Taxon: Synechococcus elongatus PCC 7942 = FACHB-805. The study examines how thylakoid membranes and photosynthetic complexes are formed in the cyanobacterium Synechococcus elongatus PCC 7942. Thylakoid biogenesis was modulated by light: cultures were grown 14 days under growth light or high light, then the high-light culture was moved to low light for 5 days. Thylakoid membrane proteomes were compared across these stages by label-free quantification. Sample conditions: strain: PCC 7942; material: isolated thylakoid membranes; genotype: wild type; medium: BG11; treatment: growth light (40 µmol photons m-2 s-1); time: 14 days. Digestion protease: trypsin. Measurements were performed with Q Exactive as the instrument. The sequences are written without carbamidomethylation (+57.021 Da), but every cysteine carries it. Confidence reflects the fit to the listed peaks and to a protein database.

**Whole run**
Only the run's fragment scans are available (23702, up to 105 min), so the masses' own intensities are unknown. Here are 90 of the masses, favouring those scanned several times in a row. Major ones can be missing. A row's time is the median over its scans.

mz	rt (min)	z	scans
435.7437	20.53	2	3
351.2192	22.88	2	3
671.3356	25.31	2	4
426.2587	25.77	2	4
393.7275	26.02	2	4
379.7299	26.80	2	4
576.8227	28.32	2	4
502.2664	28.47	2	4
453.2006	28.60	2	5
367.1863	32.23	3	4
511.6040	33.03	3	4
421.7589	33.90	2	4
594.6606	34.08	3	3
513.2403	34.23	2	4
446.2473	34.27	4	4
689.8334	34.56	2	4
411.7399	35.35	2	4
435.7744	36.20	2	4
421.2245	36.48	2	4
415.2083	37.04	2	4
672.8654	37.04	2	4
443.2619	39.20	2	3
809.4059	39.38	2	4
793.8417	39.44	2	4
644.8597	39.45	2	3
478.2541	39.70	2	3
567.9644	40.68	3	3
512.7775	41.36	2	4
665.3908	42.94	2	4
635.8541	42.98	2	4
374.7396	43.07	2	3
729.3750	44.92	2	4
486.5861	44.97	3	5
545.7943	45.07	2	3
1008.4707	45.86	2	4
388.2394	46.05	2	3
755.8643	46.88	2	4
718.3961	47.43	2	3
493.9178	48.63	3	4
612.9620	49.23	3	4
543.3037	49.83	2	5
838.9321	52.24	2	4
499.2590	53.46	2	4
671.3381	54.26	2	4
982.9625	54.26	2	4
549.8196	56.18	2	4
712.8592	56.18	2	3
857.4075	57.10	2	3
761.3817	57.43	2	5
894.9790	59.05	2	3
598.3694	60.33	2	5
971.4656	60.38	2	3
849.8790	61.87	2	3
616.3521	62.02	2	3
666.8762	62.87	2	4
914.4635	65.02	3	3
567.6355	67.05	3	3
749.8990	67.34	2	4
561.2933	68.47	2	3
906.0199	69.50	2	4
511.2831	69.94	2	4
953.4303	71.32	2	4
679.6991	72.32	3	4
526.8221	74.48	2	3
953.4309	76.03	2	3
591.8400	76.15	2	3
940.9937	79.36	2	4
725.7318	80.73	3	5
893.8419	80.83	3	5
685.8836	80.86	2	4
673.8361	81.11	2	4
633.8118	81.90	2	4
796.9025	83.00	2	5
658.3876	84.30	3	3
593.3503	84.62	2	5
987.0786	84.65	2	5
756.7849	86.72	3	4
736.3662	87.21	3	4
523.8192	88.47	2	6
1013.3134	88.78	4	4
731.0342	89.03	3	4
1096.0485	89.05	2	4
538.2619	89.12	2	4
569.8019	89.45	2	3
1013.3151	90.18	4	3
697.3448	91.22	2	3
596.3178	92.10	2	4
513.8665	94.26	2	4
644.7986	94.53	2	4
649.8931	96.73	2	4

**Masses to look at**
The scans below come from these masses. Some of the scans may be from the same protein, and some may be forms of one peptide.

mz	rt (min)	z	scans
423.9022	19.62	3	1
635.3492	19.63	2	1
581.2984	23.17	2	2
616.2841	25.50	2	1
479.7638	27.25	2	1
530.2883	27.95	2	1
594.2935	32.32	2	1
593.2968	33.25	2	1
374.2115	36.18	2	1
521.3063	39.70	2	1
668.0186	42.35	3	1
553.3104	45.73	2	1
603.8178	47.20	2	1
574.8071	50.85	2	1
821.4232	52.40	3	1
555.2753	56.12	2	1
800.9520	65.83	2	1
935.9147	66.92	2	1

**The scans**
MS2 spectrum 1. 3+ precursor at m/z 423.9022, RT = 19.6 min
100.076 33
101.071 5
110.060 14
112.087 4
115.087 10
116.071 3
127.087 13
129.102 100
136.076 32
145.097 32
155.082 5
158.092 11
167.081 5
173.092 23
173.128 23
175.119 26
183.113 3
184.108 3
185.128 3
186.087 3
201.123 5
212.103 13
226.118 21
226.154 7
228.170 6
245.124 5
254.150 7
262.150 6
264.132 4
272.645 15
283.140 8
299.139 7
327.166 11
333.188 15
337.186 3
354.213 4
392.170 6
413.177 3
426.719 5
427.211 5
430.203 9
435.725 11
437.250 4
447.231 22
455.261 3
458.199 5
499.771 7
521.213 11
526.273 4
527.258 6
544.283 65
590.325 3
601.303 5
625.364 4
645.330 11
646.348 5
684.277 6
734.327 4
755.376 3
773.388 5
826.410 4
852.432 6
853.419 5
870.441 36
Interpreted peaks:
175.12 → y1
262.15 → y2
333.19 → y3
447.23 → y4
544.28 → y5
272.65 → y5^2+
645.33 → y6
773.39 → y7
870.44 → y8
435.73 → y8^2+
499.77 → y9^2+
173.09 → b2
625.36 → b6
158.09 → y1-NH3
245.12 → y2-NH3
430.20 → y4-NH3
526.27 → y5-H2O
527.26 → y5-NH3
264.13 → y5-NH3^2+
755.38 → y7-H2O
852.43 → y8-H2O
853.42 → y8-NH3
426.72 → y8-H2O^2+
427.21 → y8-NH3^2+
155.08 → b2-H2O
254.15 → b3-H2O
145.10 → a2
173.13 → internal TV-CO
183.11 → internal TV-H2O
184.11 → internal PN-CO
186.09 → internal NA
201.12 → internal TV
212.10 → internal PN
226.12 → internal PQ
226.15 → internal KP
228.17 → internal VK
283.14 → internal PNA
327.17 → internal PQT
354.21 → internal KPQ
455.26 → internal KPQT
101.07 → immonium Q
112.09 → immonium R-NH3
Possible identities:
1. ATVKPQTPNASR - 99%

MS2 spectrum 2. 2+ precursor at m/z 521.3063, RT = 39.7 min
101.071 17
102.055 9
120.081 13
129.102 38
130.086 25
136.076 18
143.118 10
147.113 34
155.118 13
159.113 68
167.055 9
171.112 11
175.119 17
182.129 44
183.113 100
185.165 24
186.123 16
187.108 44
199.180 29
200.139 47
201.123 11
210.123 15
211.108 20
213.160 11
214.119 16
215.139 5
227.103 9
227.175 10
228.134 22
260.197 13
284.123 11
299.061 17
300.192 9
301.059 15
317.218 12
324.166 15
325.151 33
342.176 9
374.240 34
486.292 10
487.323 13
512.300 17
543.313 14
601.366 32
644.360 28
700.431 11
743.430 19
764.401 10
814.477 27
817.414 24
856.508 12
Interpreted peaks:
147.11 → y1
260.20 → y2
317.22 → y3
374.24 → y4
487.32 → y5
601.37 → y6
700.43 → y7
814.48 → y8
228.13 → b2
342.18 → b3
129.10 → y1-H2O
130.09 → y1-NH3
300.19 → y3-NH3
210.12 → b2-H2O
211.11 → b2-NH3
324.17 → b3-H2O
325.15 → b3-NH3
764.40 → b8-H2O
101.07 → a1
200.14 → a2
512.30 → parent-H2O^2+
Possible identities:
1. QVNVNLGGLK - 99%

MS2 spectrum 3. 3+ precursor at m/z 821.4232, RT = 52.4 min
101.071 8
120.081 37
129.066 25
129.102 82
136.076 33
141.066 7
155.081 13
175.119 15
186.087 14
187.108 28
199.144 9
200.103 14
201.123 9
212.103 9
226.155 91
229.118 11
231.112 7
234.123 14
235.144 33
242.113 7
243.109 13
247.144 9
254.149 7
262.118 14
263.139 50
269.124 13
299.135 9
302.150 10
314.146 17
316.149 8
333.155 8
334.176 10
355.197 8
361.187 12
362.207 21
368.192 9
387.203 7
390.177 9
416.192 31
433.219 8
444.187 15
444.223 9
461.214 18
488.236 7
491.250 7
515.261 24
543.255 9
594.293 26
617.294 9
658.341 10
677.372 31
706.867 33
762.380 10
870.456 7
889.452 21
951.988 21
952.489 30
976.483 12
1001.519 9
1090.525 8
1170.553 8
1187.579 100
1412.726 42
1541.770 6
Interpreted peaks:
175.12 → y1
677.37 → y5
889.45 → y7
976.48 → y8
1090.53 → y9
1187.58 → y10
594.29 → y10^2+
658.34 → y11^2+
1412.73 → y12
706.87 → y12^2+
1541.77 → y13
870.46 → y15^2+
951.99 → y16^2+
1001.52 → y17^2+
129.07 → b2
200.10 → b3
314.15 → b4
461.21 → b5
1170.55 → y10-NH3
762.38 → y13-H2O^2+
444.19 → b5-NH3
543.26 → b6-NH3
101.07 → a2
433.22 → a5
186.09 → internal AN
199.14 → internal VV
201.12 → internal VE-CO
212.10 → internal PN
226.16 → internal PK
229.12 → internal VE
234.12 → internal NF-CO
235.14 → internal VY-CO
243.11 → internal GAN
247.14 → internal FV
262.12 → internal NF
263.14 → internal VY
299.14 → internal PNS
333.16 → internal ANF
355.20 → internal EPK
361.19 → internal NFV
362.21 → internal VYV
390.18 → internal GANF
491.25 → internal YVVE
120.08 → immonium F
136.08 → immonium Y
952.49 → y16^2+ 13C
Possible identities:
1. AGANFVYVVEPKPNSPDQFQVR - 99%

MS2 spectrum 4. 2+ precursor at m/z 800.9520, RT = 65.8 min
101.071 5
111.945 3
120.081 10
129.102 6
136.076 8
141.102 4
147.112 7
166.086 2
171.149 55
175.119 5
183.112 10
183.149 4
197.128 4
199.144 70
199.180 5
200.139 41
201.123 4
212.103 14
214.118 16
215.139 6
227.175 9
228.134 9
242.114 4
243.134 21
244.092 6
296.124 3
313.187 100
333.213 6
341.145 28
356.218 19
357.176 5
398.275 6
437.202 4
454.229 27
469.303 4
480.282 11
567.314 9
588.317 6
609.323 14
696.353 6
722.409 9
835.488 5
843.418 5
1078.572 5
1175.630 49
Interpreted peaks:
147.11 → y1
333.21 → y3
480.28 → y4
609.32 → y5
722.41 → y6
835.49 → y7
1078.57 → y9
1175.63 → y10
588.32 → y10^2+
199.14 → b2
313.19 → b3
129.10 → y1-H2O
171.15 → a2
199.18 → internal LI-CO
200.14 → internal NI-CO
212.10 → internal PN
214.12 → internal VN
215.14 → internal EL-CO
227.18 → internal LI
228.13 → internal NI
243.13 → internal EL
244.09 → internal NE
341.15 → internal PNE
356.22 → internal ELI
357.18 → internal NEL
454.23 → internal IPNE
567.31 → internal PNELI
696.35 → internal PNELIE
120.08 → immonium F
Possible identities:
1. VVNIPNELIEFSVK - 99%

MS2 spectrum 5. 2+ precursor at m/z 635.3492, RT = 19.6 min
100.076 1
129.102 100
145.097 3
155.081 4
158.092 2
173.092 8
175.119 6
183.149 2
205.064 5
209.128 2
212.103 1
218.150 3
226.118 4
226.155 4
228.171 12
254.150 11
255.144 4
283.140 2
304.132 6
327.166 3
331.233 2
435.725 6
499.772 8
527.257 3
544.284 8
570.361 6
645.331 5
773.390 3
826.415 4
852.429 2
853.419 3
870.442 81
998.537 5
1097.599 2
The same neutral mass as scan 1, at another charge and at about the same time. Recurring here: that scan's b2, y1, y5, y6, y7, y8, y8^2+ and y9^2+.
Interpreted peaks:
175.12 → y1
544.28 → y5
645.33 → y6
773.39 → y7
870.44 → y8
435.73 → y8^2+
998.54 → y9
499.77 → y9^2+
1097.60 → y10
173.09 → b2
158.09 → y1-NH3
527.26 → y5-NH3
852.43 → y8-H2O
853.42 → y8-NH3
155.08 → b2-H2O
254.15 → b3-H2O
145.10 → a2
212.10 → internal PN
226.12 → internal PQ
226.16 → internal KP
228.17 → internal VK
283.14 → internal PNA
327.17 → internal PQT
Possible identities:
1. ATVKPQTPNASR - 99%

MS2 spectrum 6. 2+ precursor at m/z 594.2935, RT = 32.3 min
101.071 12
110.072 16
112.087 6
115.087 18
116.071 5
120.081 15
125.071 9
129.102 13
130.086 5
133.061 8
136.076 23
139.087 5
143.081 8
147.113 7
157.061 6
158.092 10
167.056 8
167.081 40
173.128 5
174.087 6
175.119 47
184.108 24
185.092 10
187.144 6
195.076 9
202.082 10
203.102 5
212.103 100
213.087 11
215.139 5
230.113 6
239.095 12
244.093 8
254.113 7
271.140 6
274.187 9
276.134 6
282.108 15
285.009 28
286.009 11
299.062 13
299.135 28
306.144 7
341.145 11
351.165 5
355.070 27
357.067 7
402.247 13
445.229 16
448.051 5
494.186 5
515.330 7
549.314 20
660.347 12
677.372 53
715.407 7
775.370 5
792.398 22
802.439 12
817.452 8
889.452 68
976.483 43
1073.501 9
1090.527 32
Compared with scan 3, the neutral mass is about 1274.68 Da lighter. Shared peaks include that scan's y1, y5, y7, y8 and y9.
Interpreted peaks:
175.12 → y1
274.19 → y2
402.25 → y3
549.31 → y4
677.37 → y5
792.40 → y6
889.45 → y7
445.23 → y7^2+
976.48 → y8
1090.53 → y9
212.10 → b2
299.14 → b3
158.09 → y1-NH3
660.35 → y5-NH3
775.37 → y6-NH3
1073.50 → y9-NH3
195.08 → b2-NH3
282.11 → b3-NH3
494.19 → b5-NH3
184.11 → a2
271.14 → a3
167.08 → internal SP-H2O
174.09 → internal NS-CO
185.09 → internal SP
202.08 → internal NS
213.09 → internal PD
244.09 → internal DQ
276.13 → internal QF
341.15 → internal PDQ
101.07 → immonium Q
112.09 → immonium R-NH3
120.08 → immonium F
Possible identities:
1. PNSPDQFQVR - 99%

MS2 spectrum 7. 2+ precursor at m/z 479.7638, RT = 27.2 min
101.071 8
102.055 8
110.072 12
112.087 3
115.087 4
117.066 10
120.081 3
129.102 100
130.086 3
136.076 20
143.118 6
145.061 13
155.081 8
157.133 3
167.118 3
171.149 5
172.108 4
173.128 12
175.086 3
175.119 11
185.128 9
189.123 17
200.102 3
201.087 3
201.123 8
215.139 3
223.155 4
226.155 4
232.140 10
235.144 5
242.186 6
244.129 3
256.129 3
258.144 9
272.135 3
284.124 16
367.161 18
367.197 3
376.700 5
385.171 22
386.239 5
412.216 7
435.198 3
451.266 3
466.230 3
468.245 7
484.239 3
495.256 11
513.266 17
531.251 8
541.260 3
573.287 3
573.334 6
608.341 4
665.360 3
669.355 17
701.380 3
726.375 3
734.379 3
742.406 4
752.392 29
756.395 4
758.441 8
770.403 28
Interpreted peaks:
189.12 → y2
573.29 → y6
701.38 → y7
145.06 → b2
258.14 → b3
386.24 → b4
669.36 → b7
770.40 → b8
752.39 → b8-H2O
376.70 → b8-H2O^2+
117.07 → a2
742.41 → a8
284.12 → internal PGE
385.17 → internal PGET
412.22 → internal KPGE
484.24 → internal PGETV
102.06 → immonium E
Possible identities:
1. SGLKPGETVA - 99%

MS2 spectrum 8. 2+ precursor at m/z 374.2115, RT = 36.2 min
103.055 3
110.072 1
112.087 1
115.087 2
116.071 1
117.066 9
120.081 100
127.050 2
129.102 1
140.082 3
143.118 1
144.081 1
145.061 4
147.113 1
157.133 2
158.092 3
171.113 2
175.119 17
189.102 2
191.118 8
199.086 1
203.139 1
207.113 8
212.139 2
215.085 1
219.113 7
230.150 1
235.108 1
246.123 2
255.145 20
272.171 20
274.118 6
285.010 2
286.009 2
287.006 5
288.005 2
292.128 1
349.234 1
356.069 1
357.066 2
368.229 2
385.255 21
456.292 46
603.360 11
Interpreted peaks:
175.12 → y1
272.17 → y2
385.26 → y3
456.29 → y4
603.36 → y5
145.06 → b2
292.13 → b3
158.09 → y1-NH3
255.15 → y2-NH3
368.23 → y3-NH3
127.05 → b2-H2O
274.12 → b3-H2O
117.07 → a2
191.12 → internal FA-CO
207.11 → internal SF-CO
219.11 → internal FA
235.11 → internal SF
112.09 → immonium R-NH3
120.08 → immonium F
Possible identities:
1. GSFALPR - 99%

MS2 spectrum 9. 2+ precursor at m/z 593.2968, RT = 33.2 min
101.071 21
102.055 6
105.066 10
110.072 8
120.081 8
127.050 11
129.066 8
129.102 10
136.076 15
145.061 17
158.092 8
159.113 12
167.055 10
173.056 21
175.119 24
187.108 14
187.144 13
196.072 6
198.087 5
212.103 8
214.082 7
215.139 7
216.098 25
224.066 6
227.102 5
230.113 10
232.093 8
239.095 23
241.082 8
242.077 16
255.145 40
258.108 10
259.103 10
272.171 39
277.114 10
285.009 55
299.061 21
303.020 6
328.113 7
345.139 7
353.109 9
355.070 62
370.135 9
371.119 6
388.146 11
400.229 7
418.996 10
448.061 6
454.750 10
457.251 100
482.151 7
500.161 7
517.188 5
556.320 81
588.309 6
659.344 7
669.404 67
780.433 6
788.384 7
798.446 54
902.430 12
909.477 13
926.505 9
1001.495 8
Interpreted peaks:
175.12 → y1
272.17 → y2
400.23 → y3
457.25 → y4
556.32 → y5
669.40 → y6
798.45 → y7
926.51 → y8
173.06 → b2
388.15 → b4
517.19 → b5
158.09 → y1-NH3
255.15 → y2-NH3
780.43 → y7-H2O
909.48 → y8-NH3
454.75 → y8-H2O^2+
242.08 → b3-H2O
370.14 → b4-H2O
371.12 → b4-NH3
500.16 → b5-NH3
145.06 → a2
232.09 → a3
198.09 → internal SQ-H2O
216.10 → internal SQ
230.11 → internal QE-CO
258.11 → internal QE
345.14 → internal SQE
101.07 → immonium Q
102.06 → immonium E
Possible identities:
1. N(deam)GSQELVGQPR - 98%

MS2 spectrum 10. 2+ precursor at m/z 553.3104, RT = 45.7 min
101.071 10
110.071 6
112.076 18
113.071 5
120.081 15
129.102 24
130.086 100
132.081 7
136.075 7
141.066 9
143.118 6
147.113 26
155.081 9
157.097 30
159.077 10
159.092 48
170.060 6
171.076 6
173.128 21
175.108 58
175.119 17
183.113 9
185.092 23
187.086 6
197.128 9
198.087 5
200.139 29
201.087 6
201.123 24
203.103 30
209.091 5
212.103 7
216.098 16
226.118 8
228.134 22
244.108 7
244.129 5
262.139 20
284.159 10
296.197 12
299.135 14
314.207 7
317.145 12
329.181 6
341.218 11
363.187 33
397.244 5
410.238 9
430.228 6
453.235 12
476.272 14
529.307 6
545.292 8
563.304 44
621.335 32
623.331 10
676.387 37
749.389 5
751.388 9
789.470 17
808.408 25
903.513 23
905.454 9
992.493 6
Interpreted peaks:
147.11 → y1
262.14 → y2
363.19 → y3
476.27 → y4
563.30 → y5
676.39 → y6
789.47 → y7
903.51 → y8
203.10 → b2
317.15 → b3
430.23 → b4
129.10 → y1-H2O
130.09 → y1-NH3
244.13 → y2-H2O
545.29 → y5-H2O
185.09 → b2-H2O
299.14 → b3-H2O
175.11 → a2
173.13 → internal LS-CO
183.11 → internal LS-H2O
198.09 → internal TN-H2O
200.14 → internal NL-CO
201.12 → internal LS
216.10 → internal TN
228.13 → internal NL
296.20 → internal LLS-H2O
314.21 → internal LLS
329.18 → internal TNL
341.22 → internal NLL
Possible identities:
1. TTNLLSLTDK - 99%

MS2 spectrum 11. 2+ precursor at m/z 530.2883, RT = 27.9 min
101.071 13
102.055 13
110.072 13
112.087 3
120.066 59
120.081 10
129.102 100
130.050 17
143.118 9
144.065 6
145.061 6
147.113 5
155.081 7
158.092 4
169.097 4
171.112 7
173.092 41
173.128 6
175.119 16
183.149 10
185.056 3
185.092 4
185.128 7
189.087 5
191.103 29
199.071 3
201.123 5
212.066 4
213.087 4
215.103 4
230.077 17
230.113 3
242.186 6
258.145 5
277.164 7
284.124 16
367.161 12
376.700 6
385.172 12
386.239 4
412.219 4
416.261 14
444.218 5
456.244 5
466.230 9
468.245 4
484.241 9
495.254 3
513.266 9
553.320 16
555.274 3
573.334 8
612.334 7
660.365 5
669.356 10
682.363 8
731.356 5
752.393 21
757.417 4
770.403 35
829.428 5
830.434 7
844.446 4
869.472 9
Compared with scan 7, this peptide measures about 101.05 Da heavier. Shared peaks include that scan's b2, b3, b4, b7 and b8.
Interpreted peaks:
120.07 → y1
191.10 → y2
145.06 → b2
258.15 → b3
386.24 → b4
669.36 → b7
770.40 → b8
869.47 → b9
102.06 → y1-H2O
173.09 → y2-H2O
752.39 → b8-H2O
376.70 → b8-H2O^2+
284.12 → internal PGE
385.17 → internal PGET
412.22 → internal KPGE
484.24 → internal PGETV
555.27 → internal PGETVA
Possible identities:
1. SGLKPGETVAT - 99%

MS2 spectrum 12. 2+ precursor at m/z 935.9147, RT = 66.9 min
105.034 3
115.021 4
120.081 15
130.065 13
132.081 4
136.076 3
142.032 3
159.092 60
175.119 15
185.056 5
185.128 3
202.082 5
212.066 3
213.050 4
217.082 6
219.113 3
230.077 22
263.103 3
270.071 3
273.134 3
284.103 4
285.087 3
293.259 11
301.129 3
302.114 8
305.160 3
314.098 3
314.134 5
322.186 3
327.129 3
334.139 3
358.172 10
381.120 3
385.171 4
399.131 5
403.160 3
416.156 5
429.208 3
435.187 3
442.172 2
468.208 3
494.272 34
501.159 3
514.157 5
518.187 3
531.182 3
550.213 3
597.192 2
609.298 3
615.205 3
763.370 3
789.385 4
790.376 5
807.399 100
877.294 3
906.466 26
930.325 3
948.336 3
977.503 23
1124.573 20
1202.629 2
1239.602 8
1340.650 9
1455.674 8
Interpreted peaks:
175.12 → y1
322.19 → y2
494.27 → y4
609.30 → y5
807.40 → y7
906.47 → y8
977.50 → y9
1124.57 → y10
1239.60 → y11
1340.65 → y12
1455.67 → y13
230.08 → b2
416.16 → b3
531.18 → b4
305.16 → y2-NH3
789.39 → y7-H2O
790.38 → y7-NH3
212.07 → b2-H2O
213.05 → b2-NH3
399.13 → b3-NH3
514.16 → b4-NH3
615.21 → b5-NH3
877.29 → b7-NH3
948.34 → b8-NH3
202.08 → a2
217.08 → internal DT
219.11 → internal FA
263.10 → internal DF
273.13 → internal NW-CO
301.13 → internal NW
302.11 → internal WD
314.13 → internal PTD
334.14 → internal DFA
385.17 → internal PTDA
403.16 → internal WDT
435.19 → internal TDFA
518.19 → internal WDTD
120.08 → immonium F
159.09 → immonium W
Possible identities:
1. DNWDTDFAVPTDATFR - 98%

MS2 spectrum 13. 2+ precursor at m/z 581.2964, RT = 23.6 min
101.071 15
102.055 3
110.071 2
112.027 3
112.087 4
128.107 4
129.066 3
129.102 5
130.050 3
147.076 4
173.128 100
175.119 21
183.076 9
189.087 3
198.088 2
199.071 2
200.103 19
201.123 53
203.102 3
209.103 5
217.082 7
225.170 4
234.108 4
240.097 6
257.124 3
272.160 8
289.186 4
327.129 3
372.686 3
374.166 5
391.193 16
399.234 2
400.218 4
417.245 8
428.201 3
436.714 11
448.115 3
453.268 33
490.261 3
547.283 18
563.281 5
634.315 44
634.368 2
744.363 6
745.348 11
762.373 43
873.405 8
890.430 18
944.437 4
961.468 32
Interpreted peaks:
175.12 → y1
391.19 → y3
490.26 → y4
547.28 → y5
634.32 → y6
762.37 → y7
890.43 → y8
961.47 → y9
201.12 → b2
272.16 → b3
400.22 → b4
374.17 → y3-NH3
744.36 → y7-H2O
745.35 → y7-NH3
372.69 → y7-H2O^2+
873.41 → y8-NH3
436.71 → y8-H2O^2+
944.44 → y9-NH3
173.13 → a2
189.09 → internal SE-CO
199.07 → internal SE-H2O
200.10 → internal AQ
217.08 → internal SE
257.12 → internal QQ
101.07 → immonium Q
102.06 → immonium E
112.09 → immonium R-NH3
Possible identities:
1. SLAQQSGVSER - 99%

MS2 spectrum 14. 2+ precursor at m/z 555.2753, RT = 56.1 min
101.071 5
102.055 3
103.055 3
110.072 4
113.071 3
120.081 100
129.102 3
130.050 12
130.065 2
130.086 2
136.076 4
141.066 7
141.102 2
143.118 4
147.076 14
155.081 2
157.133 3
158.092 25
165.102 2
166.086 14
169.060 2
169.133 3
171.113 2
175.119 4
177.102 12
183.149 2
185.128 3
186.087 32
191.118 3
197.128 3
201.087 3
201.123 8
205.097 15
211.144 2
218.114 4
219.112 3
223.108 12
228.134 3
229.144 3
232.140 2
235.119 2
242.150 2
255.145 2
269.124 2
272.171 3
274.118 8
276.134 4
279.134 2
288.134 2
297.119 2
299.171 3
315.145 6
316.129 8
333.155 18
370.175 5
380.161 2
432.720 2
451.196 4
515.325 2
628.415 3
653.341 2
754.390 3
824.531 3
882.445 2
Interpreted peaks: none
Possible identities: none found

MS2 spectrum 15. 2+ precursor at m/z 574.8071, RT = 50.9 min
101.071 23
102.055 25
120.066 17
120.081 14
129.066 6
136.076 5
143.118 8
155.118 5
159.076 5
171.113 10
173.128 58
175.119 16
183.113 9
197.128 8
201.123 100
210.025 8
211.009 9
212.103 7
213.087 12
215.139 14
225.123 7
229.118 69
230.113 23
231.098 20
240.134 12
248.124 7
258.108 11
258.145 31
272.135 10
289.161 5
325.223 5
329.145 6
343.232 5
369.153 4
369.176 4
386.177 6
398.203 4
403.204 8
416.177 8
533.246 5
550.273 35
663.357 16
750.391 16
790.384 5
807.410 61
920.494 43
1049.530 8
Interpreted peaks:
175.12 → y1
289.16 → y2
403.20 → y3
550.27 → y4
663.36 → y5
750.39 → y6
807.41 → y7
920.49 → y8
1049.53 → y9
229.12 → b2
272.14 → y2-NH3
386.18 → y3-NH3
533.25 → y4-NH3
790.38 → y7-NH3
201.12 → a2
143.12 → internal LG-CO
171.11 → internal LG
240.13 → internal LGS-H2O
258.15 → internal LGS
102.06 → immonium E
120.08 → immonium F
Possible identities:
1. VELGSIFNNR - 99%

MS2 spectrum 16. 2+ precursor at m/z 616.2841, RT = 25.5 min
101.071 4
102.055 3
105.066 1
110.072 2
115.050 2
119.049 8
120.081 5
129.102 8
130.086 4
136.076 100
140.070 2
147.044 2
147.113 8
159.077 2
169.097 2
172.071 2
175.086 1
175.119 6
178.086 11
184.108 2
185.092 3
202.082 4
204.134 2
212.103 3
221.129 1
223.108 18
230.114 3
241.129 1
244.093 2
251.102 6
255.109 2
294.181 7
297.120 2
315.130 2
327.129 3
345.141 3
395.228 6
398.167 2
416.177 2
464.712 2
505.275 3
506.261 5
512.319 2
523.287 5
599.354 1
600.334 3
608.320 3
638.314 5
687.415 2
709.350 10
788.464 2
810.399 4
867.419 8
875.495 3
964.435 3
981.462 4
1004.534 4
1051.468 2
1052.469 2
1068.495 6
Interpreted peaks:
147.11 → y1
294.18 → y2
395.23 → y3
523.29 → y4
638.31 → y5
709.35 → y6
810.40 → y7
867.42 → y8
981.46 → y9
1068.50 → y10
251.10 → b2
129.10 → y1-H2O
130.09 → y1-NH3
505.28 → y4-H2O
506.26 → y4-NH3
964.44 → y9-NH3
1051.47 → y10-NH3
223.11 → a2
159.08 → internal GT
172.07 → internal NG
202.08 → internal SN
212.10 → internal QT-H2O
230.11 → internal QT
244.09 → internal DQ
315.13 → internal ADQ
327.13 → internal DQT-H2O
345.14 → internal DQT
416.18 → internal TADQ
101.07 → immonium Q
120.08 → immonium F
136.08 → immonium Y
1052.47 → y10-NH3 13C
Possible identities:
1. YSNGTADQTFK - 99%

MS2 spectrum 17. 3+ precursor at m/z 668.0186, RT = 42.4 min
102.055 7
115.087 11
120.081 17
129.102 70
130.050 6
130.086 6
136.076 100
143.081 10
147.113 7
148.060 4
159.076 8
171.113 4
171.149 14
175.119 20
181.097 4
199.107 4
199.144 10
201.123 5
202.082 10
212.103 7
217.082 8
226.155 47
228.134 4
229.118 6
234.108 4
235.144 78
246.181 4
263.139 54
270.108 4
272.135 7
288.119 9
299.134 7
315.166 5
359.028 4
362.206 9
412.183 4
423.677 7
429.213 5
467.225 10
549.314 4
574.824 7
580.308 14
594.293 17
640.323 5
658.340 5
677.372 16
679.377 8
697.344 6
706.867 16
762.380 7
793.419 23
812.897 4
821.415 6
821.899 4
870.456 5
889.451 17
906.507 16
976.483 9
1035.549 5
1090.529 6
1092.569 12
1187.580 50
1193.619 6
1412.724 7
Against scan 3, this peptide measures about 460.21 Da lighter. Shared peaks include that scan's y8, y9, y10, y10^2+, y11^2+, y12, y12^2+ and y15^2+.
Interpreted peaks:
175.12 → y1
549.31 → y4
677.37 → y5
889.45 → y7
976.48 → y8
1090.53 → y9
1187.58 → y10
594.29 → y10^2+
658.34 → y11^2+
1412.72 → y12
706.87 → y12^2+
870.46 → y15^2+
263.14 → b2
362.21 → b3
762.38 → y13-H2O^2+
1193.62 → b11-NH3
235.14 → a2
171.15 → internal VV-CO
199.14 → internal VV
201.12 → internal VE-CO
202.08 → internal NS
212.10 → internal PN
226.16 → internal PK
228.13 → internal QV
229.12 → internal VE
299.13 → internal PNS
102.06 → immonium E
120.08 → immonium F
136.08 → immonium Y
Possible identities:
1. VYVVEPKPNSPDQFQVR - 99%

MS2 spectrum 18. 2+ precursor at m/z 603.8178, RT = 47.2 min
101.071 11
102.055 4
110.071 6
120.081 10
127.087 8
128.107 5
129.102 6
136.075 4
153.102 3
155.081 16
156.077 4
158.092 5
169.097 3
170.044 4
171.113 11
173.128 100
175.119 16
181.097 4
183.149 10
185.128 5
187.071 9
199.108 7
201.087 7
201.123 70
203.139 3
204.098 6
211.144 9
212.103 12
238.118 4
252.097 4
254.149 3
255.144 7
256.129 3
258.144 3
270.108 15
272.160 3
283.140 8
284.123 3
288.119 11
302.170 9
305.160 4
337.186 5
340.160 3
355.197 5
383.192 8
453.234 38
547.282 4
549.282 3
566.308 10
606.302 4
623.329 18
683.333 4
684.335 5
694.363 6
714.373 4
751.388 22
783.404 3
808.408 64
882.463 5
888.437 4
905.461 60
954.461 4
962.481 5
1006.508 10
Interpreted peaks:
175.12 → y1
566.31 → y4
623.33 → y5
694.36 → y6
751.39 → y7
808.41 → y8
905.46 → y9
453.23 → y9^2+
1006.51 → y10
201.12 → b2
302.17 → b3
158.09 → y1-NH3
305.16 → y2-NH3
549.28 → y4-NH3
606.30 → y5-NH3
888.44 → y9-NH3
173.13 → a2
127.09 → internal PG-CO
155.08 → internal PG
171.11 → internal TP-CO
181.10 → internal TP-H2O
199.11 → internal TP
212.10 → internal PGG
238.12 → internal TPG-H2O
256.13 → internal TPG
283.14 → internal PGGA
340.16 → internal PGGAG
355.20 → internal VTPG
120.08 → immonium F
Possible identities:
1. TVTPGGAGPFFR - 99%

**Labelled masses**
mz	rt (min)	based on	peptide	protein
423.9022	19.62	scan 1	ATVKPQTPNASR	Secretion protein HlyD (Q31KM1)
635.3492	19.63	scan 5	ATVKPQTPNASR	Secretion protein HlyD (Q31KM1)
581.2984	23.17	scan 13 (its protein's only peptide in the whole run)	SLAQQSGVSER	Transcriptional regulator, XRE family (Q31S27) (rests on one peptide)
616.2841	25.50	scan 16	YSNGTADQTFK	Uncharacterized protein (Q31RH0)
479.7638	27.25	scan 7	SGLKPGETVA	Secretion protein HlyD (Q31KM1)
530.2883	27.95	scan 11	SGLKPGETVAT	Secretion protein HlyD (Q31KM1)
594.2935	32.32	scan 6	PNSPDQFQVR	Secretion protein HlyD (Q31KM1)
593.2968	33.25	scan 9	N(deam)GSQELVGQPR	Uncharacterized protein (Q31RH0)
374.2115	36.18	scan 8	GSFALPR	Uncharacterized protein (Q31RH0)
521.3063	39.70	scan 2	QVNVNLGGLK	Uncharacterized protein (Q31RH0)
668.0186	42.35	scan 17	VYVVEPKPNSPDQFQVR	Secretion protein HlyD (Q31KM1)
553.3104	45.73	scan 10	TTNLLSLTDK	Secretion protein HlyD (Q31KM1)
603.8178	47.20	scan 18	TVTPGGAGPFFR	Uncharacterized protein (Q31RH0)
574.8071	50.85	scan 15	VELGSIFNNR	Secretion protein HlyD (Q31KM1)
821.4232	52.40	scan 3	AGANFVYVVEPKPNSPDQFQVR	Secretion protein HlyD (Q31KM1)
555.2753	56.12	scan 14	unknown	-
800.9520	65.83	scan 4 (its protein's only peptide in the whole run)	VVNIPNELIEFSVK	leuA (rests on one peptide)
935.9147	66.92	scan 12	DNWDTDFAVPTDATFR	Uncharacterized protein (Q31RH0)

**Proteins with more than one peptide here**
- Scans 1, 3, 5, 6, 7, 10, 11, 15 and 17: 8 peptides of Secretion protein HlyD (Synpcc7942_2368, Q31KM1). These scans cover residues 306-327, 331-340 and 345-376 of its 376 residues.
- Scans 2, 8, 9, 12, 16 and 18: 6 peptides of Uncharacterized protein (Synpcc7942_0317, Q31RH0). These scans cover residues 44-71, 94-122 and 129-138 of its 152 residues.